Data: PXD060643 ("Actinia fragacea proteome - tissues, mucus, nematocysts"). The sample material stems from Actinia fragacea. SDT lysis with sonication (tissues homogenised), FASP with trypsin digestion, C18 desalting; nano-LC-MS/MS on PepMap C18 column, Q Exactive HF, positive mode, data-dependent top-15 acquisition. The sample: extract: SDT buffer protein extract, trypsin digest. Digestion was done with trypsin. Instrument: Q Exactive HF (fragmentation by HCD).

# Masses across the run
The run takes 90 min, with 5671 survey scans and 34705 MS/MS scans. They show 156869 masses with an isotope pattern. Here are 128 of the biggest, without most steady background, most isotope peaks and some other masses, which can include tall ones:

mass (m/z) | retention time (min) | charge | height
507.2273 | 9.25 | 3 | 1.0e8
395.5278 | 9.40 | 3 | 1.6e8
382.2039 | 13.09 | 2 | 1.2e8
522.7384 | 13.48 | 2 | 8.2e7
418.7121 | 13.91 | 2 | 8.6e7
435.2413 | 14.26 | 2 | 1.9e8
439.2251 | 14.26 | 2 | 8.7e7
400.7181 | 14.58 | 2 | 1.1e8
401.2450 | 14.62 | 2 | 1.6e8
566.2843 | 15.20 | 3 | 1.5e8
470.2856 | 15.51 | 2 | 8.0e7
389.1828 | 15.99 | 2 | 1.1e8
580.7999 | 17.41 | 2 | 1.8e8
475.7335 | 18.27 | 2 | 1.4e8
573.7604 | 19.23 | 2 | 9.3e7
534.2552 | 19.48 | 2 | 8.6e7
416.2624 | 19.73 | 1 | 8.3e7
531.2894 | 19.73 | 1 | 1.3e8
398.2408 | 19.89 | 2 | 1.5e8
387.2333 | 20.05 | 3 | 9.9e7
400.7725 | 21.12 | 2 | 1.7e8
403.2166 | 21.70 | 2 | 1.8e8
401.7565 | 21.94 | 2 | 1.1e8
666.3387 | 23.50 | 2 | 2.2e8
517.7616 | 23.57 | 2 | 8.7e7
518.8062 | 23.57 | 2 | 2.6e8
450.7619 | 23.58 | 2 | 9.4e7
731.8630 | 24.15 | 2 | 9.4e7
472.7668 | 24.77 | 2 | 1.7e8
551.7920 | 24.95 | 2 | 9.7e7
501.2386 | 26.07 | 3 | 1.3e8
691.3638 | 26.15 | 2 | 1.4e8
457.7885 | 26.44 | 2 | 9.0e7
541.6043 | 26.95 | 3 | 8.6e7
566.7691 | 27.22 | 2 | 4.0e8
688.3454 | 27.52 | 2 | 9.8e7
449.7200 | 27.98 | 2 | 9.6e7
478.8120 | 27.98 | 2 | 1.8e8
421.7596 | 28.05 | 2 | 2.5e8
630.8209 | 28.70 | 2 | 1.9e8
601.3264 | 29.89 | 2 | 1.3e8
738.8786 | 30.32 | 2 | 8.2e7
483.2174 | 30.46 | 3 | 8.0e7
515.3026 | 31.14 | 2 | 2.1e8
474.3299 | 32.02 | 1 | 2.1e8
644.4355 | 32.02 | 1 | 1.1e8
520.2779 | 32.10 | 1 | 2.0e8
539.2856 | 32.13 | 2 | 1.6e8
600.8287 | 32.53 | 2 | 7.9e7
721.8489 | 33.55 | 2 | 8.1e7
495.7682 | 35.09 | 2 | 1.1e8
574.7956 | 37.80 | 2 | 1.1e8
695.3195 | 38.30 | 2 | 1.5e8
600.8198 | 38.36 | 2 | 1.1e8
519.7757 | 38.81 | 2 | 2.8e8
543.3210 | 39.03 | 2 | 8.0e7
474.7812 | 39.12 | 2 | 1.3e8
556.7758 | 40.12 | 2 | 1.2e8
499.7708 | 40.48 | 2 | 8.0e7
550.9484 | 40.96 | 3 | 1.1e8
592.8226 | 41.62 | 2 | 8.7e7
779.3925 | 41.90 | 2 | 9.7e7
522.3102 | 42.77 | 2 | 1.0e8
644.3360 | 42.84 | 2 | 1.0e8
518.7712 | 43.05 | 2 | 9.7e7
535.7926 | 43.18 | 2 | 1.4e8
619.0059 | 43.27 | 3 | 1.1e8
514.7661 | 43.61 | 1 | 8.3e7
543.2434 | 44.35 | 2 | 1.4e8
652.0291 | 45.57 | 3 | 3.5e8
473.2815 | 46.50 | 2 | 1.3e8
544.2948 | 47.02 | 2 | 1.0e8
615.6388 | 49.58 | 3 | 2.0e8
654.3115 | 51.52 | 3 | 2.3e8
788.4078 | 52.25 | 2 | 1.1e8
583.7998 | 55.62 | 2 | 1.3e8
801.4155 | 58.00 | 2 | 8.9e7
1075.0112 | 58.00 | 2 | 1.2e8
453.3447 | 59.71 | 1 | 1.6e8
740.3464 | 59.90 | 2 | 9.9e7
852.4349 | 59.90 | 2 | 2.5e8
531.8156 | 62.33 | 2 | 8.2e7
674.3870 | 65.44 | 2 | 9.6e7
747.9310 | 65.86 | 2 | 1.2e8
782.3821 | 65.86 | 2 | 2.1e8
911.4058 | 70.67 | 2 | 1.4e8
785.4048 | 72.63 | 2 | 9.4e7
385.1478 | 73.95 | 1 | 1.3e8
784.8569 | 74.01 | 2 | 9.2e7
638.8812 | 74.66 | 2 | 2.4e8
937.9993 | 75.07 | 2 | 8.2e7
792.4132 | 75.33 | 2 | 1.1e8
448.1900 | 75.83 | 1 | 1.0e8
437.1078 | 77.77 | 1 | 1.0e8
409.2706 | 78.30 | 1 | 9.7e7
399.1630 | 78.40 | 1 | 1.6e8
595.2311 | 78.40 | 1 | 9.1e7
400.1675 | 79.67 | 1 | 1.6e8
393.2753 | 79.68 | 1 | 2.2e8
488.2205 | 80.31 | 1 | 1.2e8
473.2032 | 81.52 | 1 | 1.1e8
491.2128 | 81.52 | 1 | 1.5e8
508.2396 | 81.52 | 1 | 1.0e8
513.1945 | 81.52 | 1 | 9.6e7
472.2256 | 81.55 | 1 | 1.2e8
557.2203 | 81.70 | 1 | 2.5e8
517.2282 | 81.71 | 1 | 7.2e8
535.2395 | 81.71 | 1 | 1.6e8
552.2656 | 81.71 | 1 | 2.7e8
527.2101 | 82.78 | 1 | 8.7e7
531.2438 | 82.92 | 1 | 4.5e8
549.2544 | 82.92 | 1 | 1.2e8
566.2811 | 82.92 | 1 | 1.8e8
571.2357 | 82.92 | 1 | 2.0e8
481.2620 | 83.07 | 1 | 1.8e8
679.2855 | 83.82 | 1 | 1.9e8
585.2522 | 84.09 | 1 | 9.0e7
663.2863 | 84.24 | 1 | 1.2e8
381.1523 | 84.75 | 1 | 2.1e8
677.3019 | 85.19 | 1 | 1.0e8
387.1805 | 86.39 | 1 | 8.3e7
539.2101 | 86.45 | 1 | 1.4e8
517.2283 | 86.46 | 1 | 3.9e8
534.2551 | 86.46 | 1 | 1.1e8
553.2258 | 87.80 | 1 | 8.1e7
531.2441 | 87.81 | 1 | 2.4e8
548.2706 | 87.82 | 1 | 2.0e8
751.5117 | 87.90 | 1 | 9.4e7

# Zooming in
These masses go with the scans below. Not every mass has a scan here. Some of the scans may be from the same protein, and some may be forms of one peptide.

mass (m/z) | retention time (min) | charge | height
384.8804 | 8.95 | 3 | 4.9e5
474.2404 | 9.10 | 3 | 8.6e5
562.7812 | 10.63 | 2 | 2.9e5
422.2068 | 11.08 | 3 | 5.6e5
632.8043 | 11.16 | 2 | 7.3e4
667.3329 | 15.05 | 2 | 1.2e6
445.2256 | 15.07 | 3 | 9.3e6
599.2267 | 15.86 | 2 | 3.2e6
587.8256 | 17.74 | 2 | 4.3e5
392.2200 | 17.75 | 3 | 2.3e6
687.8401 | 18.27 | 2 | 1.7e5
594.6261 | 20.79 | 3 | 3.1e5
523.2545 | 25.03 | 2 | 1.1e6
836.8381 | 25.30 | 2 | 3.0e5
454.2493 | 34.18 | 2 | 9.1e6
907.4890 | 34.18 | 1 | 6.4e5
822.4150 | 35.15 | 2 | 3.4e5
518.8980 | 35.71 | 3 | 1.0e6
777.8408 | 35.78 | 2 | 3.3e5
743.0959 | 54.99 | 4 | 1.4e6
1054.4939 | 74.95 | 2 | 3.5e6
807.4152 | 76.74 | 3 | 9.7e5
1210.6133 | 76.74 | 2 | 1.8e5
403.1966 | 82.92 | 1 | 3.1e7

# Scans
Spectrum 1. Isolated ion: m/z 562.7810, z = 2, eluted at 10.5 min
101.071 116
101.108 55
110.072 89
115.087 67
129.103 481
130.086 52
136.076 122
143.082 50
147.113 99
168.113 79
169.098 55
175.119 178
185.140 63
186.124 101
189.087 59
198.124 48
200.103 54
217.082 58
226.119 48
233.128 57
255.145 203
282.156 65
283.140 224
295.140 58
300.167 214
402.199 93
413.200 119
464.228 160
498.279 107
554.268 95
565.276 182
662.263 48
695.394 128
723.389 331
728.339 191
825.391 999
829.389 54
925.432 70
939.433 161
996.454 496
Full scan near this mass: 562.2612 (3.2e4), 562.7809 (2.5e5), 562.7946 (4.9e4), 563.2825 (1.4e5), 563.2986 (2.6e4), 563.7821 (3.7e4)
Suggested sequence: KGNPYTGTMR 0.99
Source protein: Uncharacterized protein LOC116303366 (LOC116303366, A0A6P8IPH9, Actinia tenebrosa)
Peak labels: a(1) = 101.11, Imm-Y = 136.08, b(2)-H2O = 168.11, b(2)-NH3 = 169.10, y(1) = 175.12, b(2) = 186.12, b(3)-H2O = 282.16, y(5)^2 = 283.14, b(3) = 300.17, y(7)^2 = 413.20, y(4) = 464.23, parent-NH3^2 = 554.27, y(5) = 565.28, y(6) = 728.34, y(7) = 825.39, y(8) = 939.43, y(9) = 996.45

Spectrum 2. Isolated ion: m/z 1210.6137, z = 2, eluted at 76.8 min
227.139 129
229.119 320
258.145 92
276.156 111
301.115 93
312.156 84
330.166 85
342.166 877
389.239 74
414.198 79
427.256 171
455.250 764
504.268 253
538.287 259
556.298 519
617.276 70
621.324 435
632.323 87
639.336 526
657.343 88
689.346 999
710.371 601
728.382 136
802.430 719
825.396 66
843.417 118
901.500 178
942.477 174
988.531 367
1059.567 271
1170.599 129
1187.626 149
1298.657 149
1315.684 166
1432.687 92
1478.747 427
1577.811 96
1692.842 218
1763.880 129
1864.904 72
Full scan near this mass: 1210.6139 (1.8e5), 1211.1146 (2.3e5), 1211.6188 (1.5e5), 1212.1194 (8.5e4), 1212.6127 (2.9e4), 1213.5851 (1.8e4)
Suggested sequence: [+42.0106]-ALDLTTADVYQQASVIGQDIEK 0.99
Source protein: RILP-like protein 1 (LOC116290751, A0A6P8HM50, Actinia tenebrosa)
Peak labels: b(2) = 227.14, LD internal = 229.12, y(2)-H2O = 258.15, y(2) = 276.16, GQD internal = 301.12, DLT-H2O internal = 312.16, DLT internal = 330.17, b(3) = 342.17, y(3) = 389.24, IGQD internal = 414.20, a(4) = 427.26, b(4) = 455.25, y(4) = 504.27, b(5)-H2O = 538.29, b(5) = 556.30, y(5) = 632.32, b(6)-H2O = 639.34, b(6) = 657.34, y(6) = 689.35, b(7)-H2O = 710.37, b(7) = 728.38, y(7) = 802.43, b(8)-H2O = 825.40, b(8) = 843.42, y(8) = 901.50, b(9) = 942.48, y(9) = 988.53, y(10) = 1059.57, y(11)-NH3 = 1170.60, y(11) = 1187.63, y(12)-NH3 = 1298.66, y(12) = 1315.68, b(13) = 1432.69, y(13) = 1478.75, y(14) = 1577.81, y(15) = 1692.84, y(16) = 1763.88

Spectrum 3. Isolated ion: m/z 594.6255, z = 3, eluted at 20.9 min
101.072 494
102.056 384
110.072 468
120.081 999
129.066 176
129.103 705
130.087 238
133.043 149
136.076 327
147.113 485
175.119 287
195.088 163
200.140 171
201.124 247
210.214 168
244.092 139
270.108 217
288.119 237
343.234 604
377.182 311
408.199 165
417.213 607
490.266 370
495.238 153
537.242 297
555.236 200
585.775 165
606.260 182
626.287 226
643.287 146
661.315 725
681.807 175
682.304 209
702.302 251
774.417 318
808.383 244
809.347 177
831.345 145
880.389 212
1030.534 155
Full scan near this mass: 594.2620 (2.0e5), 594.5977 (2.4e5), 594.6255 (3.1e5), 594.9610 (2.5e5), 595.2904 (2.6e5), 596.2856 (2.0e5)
Suggested sequence: HGVNESQGAQTC[+57.0215]GLPVK 0.99
Source protein: Uncharacterized protein LOC116288082 (LOC116288082, A0A6P8H5D8, Actinia tenebrosa)
Peak labels: Imm-Q = 101.07, Imm-E = 102.06, Imm-H = 110.07, y(1)-H2O = 129.10, y(1)-NH3 = 130.09, Imm-C(cam) = 133.04, y(1) = 147.11, b(2) = 195.09, y(3) = 343.23, b(4) = 408.20, b(5) = 537.24, b(6)-H2O = 606.26, y(7) = 774.42, b(8) = 809.35, b(9) = 880.39, y(10) = 1030.53

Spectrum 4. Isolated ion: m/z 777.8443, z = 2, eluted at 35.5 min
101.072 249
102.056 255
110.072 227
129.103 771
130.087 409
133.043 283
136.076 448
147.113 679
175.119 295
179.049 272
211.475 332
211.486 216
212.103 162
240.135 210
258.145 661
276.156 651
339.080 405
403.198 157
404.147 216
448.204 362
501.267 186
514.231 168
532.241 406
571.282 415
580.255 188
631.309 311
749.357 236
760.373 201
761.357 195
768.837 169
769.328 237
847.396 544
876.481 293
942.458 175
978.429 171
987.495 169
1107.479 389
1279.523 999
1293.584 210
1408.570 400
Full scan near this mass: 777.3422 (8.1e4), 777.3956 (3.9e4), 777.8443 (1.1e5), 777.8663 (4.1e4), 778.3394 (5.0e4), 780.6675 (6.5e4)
Suggested sequence: RGLEDFEMEGDEK 0.99
Source protein: Tropomyosin-2-like (LOC116301538, A0A6P8IIC1, Actinia tenebrosa)
Peak labels: Imm-E = 102.06, y(1)-H2O = 129.10, y(1)-NH3 = 130.09, y(1) = 147.11, y(2)-H2O = 258.15, y(2) = 276.16, y(4) = 448.20, b(5) = 571.28, parent-H2O^2 = 768.84, parent-NH3^2 = 769.33, b(7) = 847.40, b(8) = 978.43, b(9) = 1107.48, b(11) = 1279.52, b(12) = 1408.57

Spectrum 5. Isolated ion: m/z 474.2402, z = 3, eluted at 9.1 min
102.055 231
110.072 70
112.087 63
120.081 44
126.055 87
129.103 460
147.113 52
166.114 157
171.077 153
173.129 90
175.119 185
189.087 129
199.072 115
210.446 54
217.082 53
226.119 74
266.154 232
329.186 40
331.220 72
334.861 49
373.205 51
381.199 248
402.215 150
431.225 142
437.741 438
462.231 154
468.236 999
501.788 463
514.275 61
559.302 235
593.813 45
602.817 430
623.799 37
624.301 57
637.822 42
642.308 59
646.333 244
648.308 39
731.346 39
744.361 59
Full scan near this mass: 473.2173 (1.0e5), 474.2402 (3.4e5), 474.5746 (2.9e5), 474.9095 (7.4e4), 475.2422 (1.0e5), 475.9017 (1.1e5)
Suggested sequence: ESSDKLTEAERR 0.99
Source protein: Tropomyosin-2-like (LOC116301538, A0A6P8IIC1, Actinia tenebrosa)
Peak labels: a(1) = 102.06, Imm-R-NH3 = 112.09, y(2)^2 = 166.11, y(1) = 175.12, a(2) = 189.09, b(2)-H2O = 199.07, b(2) = 217.08, y(4)^2 = 266.15, y(2) = 331.22, y(9)^3 = 373.21, y(6)^2 = 381.20, y(10)^3 = 402.22, y(11)^3 = 431.23, y(7)^2 = 437.74, parent-H2O^3 = 468.24, y(8)^2 = 501.79, y(4)-NH3 = 514.28, y(9)^2 = 559.30, y(10)-H2O^2 = 593.81, y(10)^2 = 602.82, b(11)^2 = 623.80, b(11)^2 iso1 = 624.30, y(11)-NH3^2 = 637.82, b(6)-H2O = 642.31, y(11)^2 = 646.33, y(6)-NH3 = 744.36

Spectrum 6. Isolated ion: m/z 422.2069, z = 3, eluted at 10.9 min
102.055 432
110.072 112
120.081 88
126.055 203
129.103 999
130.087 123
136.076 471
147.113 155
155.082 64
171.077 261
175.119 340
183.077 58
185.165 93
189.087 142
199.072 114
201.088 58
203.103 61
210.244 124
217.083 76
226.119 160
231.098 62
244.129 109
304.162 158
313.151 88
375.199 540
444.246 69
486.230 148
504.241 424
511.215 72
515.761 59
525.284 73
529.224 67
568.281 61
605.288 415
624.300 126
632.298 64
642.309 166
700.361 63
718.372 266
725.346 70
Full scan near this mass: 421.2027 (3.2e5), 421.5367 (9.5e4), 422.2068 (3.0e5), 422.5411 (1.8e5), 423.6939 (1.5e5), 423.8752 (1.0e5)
Compared with scan 5, the neutral mass is about 156.10 Da lighter. Shared peaks include scan 5's b(2) and y(1). Moved by the same mass, divided by the ion's charge: scan 5's y(11)^2 to 568.28 (y(10)^2 here).
Suggested sequence: ESSDKLTEAER 0.99
Source protein: Tropomyosin-2-like (LOC116301538, A0A6P8IIC1, Actinia tenebrosa)
Peak labels: a(1) = 102.06, y(1) = 175.12, EA-H2O internal = 183.08, a(2) = 189.09, b(2)-H2O = 199.07, EA internal = 201.09, TE-CO internal = 203.10, b(2) = 217.08, TE internal = 231.10, DK internal = 244.13, y(2) = 304.16, y(3) = 375.20, SDKL internal = 444.25, y(4)-H2O = 486.23, y(4) = 504.24, y(9)-H2O^2 = 515.76, b(5)-H2O = 529.22, y(10)^2 = 568.28, y(5) = 605.29, b(6)-H2O = 642.31, y(6)-H2O = 700.36, y(6) = 718.37

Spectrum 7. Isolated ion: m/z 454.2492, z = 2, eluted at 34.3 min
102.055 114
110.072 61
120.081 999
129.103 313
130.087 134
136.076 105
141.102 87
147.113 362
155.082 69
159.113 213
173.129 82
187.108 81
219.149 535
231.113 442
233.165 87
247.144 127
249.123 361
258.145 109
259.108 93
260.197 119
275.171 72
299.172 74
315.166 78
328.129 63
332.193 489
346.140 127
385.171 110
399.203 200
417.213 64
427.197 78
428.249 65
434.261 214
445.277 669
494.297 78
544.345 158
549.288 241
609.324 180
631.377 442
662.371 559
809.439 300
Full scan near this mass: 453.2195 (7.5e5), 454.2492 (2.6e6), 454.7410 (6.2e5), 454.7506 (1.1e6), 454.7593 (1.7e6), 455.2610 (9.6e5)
Suggested sequence: EFSVLGQK 0.99
Source protein: Uncharacterized protein LOC116303313 (LOC116303313, A0A6P8IQZ6, Actinia tenebrosa)
Peak labels: a(1) = 102.06, Imm-F = 120.08, y(1)-H2O = 129.10, y(1)-NH3 = 130.09, y(1) = 147.11, SV-CO internal = 159.11, SV internal = 187.11, a(2) = 249.12, y(2)-NH3 = 258.15, b(2)-H2O = 259.11, y(2) = 275.17, LGQ internal = 299.17, y(3)-NH3 = 315.17, y(3) = 332.19, b(3)-H2O = 346.14, y(4)-NH3 = 428.25, y(4) = 445.28, y(5) = 544.35, y(6) = 631.38

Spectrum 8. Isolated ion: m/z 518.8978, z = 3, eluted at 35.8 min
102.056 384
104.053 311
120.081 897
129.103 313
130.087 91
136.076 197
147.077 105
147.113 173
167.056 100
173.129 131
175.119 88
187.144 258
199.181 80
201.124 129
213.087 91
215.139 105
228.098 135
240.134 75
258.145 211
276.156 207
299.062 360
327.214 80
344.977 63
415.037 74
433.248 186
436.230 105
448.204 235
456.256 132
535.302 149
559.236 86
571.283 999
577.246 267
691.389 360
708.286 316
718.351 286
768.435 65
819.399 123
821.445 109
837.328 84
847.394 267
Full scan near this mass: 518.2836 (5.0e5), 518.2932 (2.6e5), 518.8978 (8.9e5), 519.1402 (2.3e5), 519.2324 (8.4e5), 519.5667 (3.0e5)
Same neutral mass as scan 4, at another charge and at about the same time. Recurring here: that scan's b(5), b(7), y(1), y(2) and y(4).
Suggested sequence: RGLEDFEMEGDEK 0.99
Source protein: Tropomyosin-2-like (LOC116301538, A0A6P8IIC1, Actinia tenebrosa)
Peak labels: Imm-E = 102.06, Imm-M = 104.05, Imm-F = 120.08, y(1)-H2O = 129.10, y(1)-NH3 = 130.09, y(1) = 147.11, y(2)-H2O = 258.15, y(2) = 276.16, b(3) = 327.21, y(4) = 448.20, b(4) = 456.26, y(5)-H2O = 559.24, b(5) = 571.28, y(5) = 577.25, y(6) = 708.29, b(6) = 718.35, a(7) = 819.40, y(7) = 837.33, b(7) = 847.39

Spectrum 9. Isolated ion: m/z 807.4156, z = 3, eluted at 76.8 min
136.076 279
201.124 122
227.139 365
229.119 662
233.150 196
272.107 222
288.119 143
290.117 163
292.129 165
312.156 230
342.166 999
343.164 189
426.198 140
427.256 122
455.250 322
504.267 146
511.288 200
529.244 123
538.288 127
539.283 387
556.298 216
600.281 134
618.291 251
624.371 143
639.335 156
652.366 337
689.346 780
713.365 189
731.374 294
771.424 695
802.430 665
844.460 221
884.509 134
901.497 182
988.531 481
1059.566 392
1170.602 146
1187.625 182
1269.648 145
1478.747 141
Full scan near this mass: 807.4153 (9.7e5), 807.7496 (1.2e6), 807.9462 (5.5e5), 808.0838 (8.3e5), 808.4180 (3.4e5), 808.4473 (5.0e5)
Same neutral mass as scan 2, in a different charge state and at about the same time. Shared peaks include scan 2's y(4), y(6), y(7), y(8), y(9), y(10), y(11) and y(13).
Suggested sequence: [+42.0106]-ALDLTTADVYQQASVIGQDIEK 0.99
Source protein: RILP-like protein 1 (LOC116290751, A0A6P8HM50, Actinia tenebrosa)
Peak labels: Imm-Y = 136.08, LD-CO internal = 201.12, b(2) = 227.14, LD internal = 229.12, TAD internal = 288.12, YQ internal = 292.13, b(3) = 342.17, a(4) = 427.26, b(4) = 455.25, y(4) = 504.27, b(5)-H2O = 538.29, b(5) = 556.30, b(6)-H2O = 639.34, y(6) = 689.35, y(7) = 802.43, y(8) = 901.50, y(9) = 988.53, y(10) = 1059.57, y(11)-NH3 = 1170.60, y(11) = 1187.63, y(13) = 1478.75

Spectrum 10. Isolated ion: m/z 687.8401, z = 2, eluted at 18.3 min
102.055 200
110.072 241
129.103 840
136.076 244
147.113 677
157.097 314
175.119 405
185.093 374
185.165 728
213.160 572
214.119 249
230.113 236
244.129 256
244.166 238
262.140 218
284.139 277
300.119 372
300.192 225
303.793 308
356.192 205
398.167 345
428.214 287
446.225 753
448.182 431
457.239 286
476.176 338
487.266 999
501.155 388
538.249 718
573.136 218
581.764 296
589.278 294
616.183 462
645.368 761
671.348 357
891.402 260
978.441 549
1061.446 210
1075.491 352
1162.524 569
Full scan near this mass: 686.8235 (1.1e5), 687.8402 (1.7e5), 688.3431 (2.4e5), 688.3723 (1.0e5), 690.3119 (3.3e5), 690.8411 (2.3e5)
Suggested sequence: no peptide assigned

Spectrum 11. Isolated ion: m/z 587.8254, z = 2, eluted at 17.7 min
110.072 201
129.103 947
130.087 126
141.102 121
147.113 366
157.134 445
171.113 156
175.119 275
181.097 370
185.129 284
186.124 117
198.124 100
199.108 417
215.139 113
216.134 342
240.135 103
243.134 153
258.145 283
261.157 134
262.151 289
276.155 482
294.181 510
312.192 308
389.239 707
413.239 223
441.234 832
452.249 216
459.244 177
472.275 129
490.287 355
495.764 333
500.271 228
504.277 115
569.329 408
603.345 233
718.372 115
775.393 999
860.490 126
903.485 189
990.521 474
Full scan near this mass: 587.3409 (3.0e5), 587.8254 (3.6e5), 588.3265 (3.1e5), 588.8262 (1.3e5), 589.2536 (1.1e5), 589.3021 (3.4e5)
Suggested sequence: ALSKGDVLESR 0.99
Source protein: Tropomyosin-2-like (LOC116301538, A0A6P8IIC1, Actinia tenebrosa)
Peak labels: a(2) = 157.13, y(1) = 175.12, b(2) = 185.13, y(2) = 262.15, y(8)^2 = 452.25, y(9)^2 = 495.76, y(4) = 504.28, y(5) = 603.35, y(6) = 718.37, y(7) = 775.39, y(8) = 903.49, y(9) = 990.52

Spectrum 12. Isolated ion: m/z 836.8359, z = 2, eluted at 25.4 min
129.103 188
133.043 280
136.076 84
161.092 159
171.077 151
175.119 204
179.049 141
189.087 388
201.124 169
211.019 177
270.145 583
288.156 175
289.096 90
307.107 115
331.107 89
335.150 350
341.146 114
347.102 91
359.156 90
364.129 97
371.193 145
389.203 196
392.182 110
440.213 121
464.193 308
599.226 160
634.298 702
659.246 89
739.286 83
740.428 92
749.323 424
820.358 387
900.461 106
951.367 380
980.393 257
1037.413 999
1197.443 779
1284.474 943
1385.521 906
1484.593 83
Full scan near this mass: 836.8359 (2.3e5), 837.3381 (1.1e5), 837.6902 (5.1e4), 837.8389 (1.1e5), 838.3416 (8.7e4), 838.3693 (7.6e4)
Suggested sequence: TSVTSC[+57.0215]GC[+57.0215]ADGLEC[+57.0215]R 0.90
Source protein: Uncharacterized protein LOC116303313 (LOC116303313, A0A6P8IQZ6, Actinia tenebrosa)
Peak labels: Imm-C(cam) = 133.04, a(2) = 161.09, b(2)-H2O = 171.08, y(1) = 175.12, b(2) = 189.09, VT internal = 201.12, b(3)-H2O = 270.15, b(3) = 288.16, GC[+57.0215]A internal = 289.10, y(2) = 335.15, C[+57.0215]AD internal = 347.10, b(4)-H2O = 371.19, b(4) = 389.20, y(3) = 464.19, y(10)^2 = 599.23, y(5) = 634.30, y(6) = 749.32, y(7) = 820.36, y(8) = 980.39, y(9) = 1037.41, y(10) = 1197.44, y(11) = 1284.47, y(12) = 1385.52, y(13) = 1484.59

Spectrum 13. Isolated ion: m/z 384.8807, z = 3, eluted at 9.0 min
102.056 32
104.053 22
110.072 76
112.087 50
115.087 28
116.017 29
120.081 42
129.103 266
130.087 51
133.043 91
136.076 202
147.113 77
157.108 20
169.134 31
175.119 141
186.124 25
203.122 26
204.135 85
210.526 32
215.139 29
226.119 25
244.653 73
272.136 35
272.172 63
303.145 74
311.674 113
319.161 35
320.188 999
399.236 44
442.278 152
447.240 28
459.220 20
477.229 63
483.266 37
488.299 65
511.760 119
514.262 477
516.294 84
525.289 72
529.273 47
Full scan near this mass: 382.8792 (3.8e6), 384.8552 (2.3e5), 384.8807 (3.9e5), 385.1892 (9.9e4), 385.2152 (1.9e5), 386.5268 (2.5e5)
Suggested sequence: LERDPNRPR 0.90
Source protein: RILP-like protein 1 (LOC116290751, A0A6P8HM50, Actinia tenebrosa)
Peak labels: Imm-E = 102.06, Imm-R-NH3 = 112.09, y(1)-H2O = 157.11, y(1) = 175.12, a(2) = 215.14, RD internal = 272.14, y(2) = 272.17, y(5)-NH3^2 = 311.67, y(5)^2 = 320.19, b(3) = 399.24, y(7)-NH3^2 = 447.24, y(8)-NH3^2 = 511.76, b(4) = 514.26, y(4)-NH3 = 525.29

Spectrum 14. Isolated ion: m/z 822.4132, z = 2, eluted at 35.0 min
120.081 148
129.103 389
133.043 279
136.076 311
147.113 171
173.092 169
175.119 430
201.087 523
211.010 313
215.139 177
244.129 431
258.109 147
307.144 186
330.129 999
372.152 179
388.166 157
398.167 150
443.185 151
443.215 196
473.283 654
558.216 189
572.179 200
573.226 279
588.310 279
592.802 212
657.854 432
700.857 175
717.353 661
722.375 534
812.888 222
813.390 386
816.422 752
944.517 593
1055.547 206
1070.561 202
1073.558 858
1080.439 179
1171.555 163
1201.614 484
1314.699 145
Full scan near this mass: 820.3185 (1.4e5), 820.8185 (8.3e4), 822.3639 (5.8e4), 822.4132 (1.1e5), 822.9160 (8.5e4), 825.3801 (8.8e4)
Suggested sequence: AEELQEKVEDAVQR 0.90
Source protein: Tropomyosin-2-like (LOC116301538, A0A6P8IIC1, Actinia tenebrosa)
Peak labels: a(2) = 173.09, y(1) = 175.12, b(2) = 201.09, QE internal = 258.11, b(3) = 330.13, b(4) = 443.22, y(4) = 473.28, y(5) = 588.31, y(10)-NH3^2 = 592.80, y(11)^2 = 657.85, y(6) = 717.35, y(12)^2 = 722.38, y(7) = 816.42, y(8) = 944.52, y(9)-H2O = 1055.55, y(9) = 1073.56, b(10) = 1171.56, y(10) = 1201.61, y(11) = 1314.70

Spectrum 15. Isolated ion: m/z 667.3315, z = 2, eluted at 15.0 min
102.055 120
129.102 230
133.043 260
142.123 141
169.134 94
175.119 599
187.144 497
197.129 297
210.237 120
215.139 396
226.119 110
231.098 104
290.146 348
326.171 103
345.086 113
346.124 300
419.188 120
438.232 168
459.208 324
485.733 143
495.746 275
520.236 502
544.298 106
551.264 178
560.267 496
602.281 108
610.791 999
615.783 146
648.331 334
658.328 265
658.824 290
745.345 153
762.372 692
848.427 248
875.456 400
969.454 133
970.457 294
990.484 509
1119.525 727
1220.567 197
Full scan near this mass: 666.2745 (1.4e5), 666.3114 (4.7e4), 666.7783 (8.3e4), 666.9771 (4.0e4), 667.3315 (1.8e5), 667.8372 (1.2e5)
Suggested sequence: LTEDLNKTEDR 0.99
Source protein: Tropomyosin-2-like (LOC116301538, A0A6P8IIC1, Actinia tenebrosa)
Peak labels: Imm-E = 102.06, y(1) = 175.12, a(2) = 187.14, b(2)-H2O = 197.13, b(2) = 215.14, TE internal = 231.10, y(2) = 290.15, b(3)-H2O = 326.17, TED internal = 346.12, y(3) = 419.19, y(7)^2 = 438.23, b(4) = 459.21, y(8)^2 = 495.75, y(4) = 520.24, y(9)-H2O^2 = 551.26, y(9)^2 = 560.27, y(10)-NH3^2 = 602.28, y(10)^2 = 610.79, y(5) = 648.33, parent-H2O^2 = 658.33, parent-NH3^2 = 658.82, y(6)-NH3 = 745.35, y(6) = 762.37, y(7) = 875.46, y(8) = 990.48, y(9) = 1119.53, y(10) = 1220.57

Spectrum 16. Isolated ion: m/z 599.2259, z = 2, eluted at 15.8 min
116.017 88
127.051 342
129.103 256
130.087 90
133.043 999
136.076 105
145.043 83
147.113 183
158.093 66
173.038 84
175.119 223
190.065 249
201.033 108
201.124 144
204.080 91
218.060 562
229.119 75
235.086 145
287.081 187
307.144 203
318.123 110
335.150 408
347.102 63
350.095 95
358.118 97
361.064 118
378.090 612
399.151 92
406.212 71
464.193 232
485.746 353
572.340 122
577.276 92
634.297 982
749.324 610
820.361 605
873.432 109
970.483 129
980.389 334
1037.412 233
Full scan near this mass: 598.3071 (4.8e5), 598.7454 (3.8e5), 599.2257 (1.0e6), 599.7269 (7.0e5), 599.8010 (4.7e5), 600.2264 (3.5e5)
Relative to scan 12, the neutral mass is about 475.22 Da lighter. The peaks in common include scan 12's y(1), y(2), y(3), y(5), y(6), y(7), y(8) and y(9).
Suggested sequence: C[+57.0215]GC[+57.0215]ADGLEC[+57.0215]R 0.99
Source protein: Uncharacterized protein LOC116303313 (LOC116303313, A0A6P8IQZ6, Actinia tenebrosa)
Peak labels: a(1) = 133.04, y(1)-NH3 = 158.09, y(1) = 175.12, a(2) = 190.07, b(2) = 218.06, y(2)-NH3 = 318.12, y(2) = 335.15, C[+57.0215]AD internal = 347.10, a(3) = 350.10, b(3) = 378.09, y(3) = 464.19, y(4) = 577.28, y(5) = 634.30, y(6) = 749.32, y(7) = 820.36, y(8) = 980.39, y(9) = 1037.41

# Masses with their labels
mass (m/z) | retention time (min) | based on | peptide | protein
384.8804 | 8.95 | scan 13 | LERDPNRPR | RILP-like protein 1 (A0A6P8HM50)
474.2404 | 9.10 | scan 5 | ESSDKLTEAERR | Tropomyosin-2-like (A0A6P8IIC1)
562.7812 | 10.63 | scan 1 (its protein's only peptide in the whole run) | KGNPYTGTMR | Uncharacterized protein LOC116303366 (A0A6P8IPH9) (rests on one peptide)
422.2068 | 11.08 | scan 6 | ESSDKLTEAER | Tropomyosin-2-like (A0A6P8IIC1)
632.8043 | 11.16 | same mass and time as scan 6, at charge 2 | ESSDKLTEAER | Tropomyosin-2-like (A0A6P8IIC1)
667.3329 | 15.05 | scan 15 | LTEDLNKTEDR | Tropomyosin-2-like (A0A6P8IIC1)
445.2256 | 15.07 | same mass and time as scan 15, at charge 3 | LTEDLNKTEDR | Tropomyosin-2-like (A0A6P8IIC1)
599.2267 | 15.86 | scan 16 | C[+57.0215]GC[+57.0215]ADGLEC[+57.0215]R | Uncharacterized protein LOC116303313 (A0A6P8IQZ6)
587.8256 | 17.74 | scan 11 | ALSKGDVLESR | Tropomyosin-2-like (A0A6P8IIC1)
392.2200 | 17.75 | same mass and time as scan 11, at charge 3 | ALSKGDVLESR | Tropomyosin-2-like (A0A6P8IIC1)
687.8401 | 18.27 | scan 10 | not assigned | -
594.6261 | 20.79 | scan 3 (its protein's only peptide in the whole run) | HGVNESQGAQTC[+57.0215]GLPVK | Uncharacterized protein LOC116288082 (A0A6P8H5D8) (rests on one peptide)
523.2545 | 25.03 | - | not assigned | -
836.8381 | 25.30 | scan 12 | TSVTSC[+57.0215]GC[+57.0215]ADGLEC[+57.0215]R | Uncharacterized protein LOC116303313 (A0A6P8IQZ6)
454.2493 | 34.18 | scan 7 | EFSVLGQK | Uncharacterized protein LOC116303313 (A0A6P8IQZ6)
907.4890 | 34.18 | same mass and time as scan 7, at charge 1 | EFSVLGQK | Uncharacterized protein LOC116303313 (A0A6P8IQZ6)
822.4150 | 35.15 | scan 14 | AEELQEKVEDAVQR | Tropomyosin-2-like (A0A6P8IIC1)
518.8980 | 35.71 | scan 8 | RGLEDFEMEGDEK | Tropomyosin-2-like (A0A6P8IIC1)
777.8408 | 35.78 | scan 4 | RGLEDFEMEGDEK | Tropomyosin-2-like (A0A6P8IIC1)
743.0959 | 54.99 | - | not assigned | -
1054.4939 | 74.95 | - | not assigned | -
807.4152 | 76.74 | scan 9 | [+42.0106]-ALDLTTADVYQQASVIGQDIEK | RILP-like protein 1 (A0A6P8HM50)
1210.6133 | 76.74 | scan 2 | [+42.0106]-ALDLTTADVYQQASVIGQDIEK | RILP-like protein 1 (A0A6P8HM50)
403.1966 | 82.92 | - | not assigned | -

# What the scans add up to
- Scans 2, 9 and 13: 2 peptides of RILP-like protein 1 (LOC116290751, A0A6P8HM50, Actinia tenebrosa). These scans cover residues 2-23 and 298-306 of its 378 residues.
- Scans 4, 5, 6, 8, 11, 14 and 15: 6 peptides of Tropomyosin-2-like (LOC116301538, A0A6P8IIC1, Actinia tenebrosa). These scans cover residues 55-65, 88-100, 117-128 and 139-163 of its 245 residues.
- Scans 7, 12 and 16: 3 peptides of Uncharacterized protein LOC116303313 (LOC116303313, A0A6P8IQZ6, Actinia tenebrosa). These scans cover residues 59-73 and 77-84 of its 190 residues.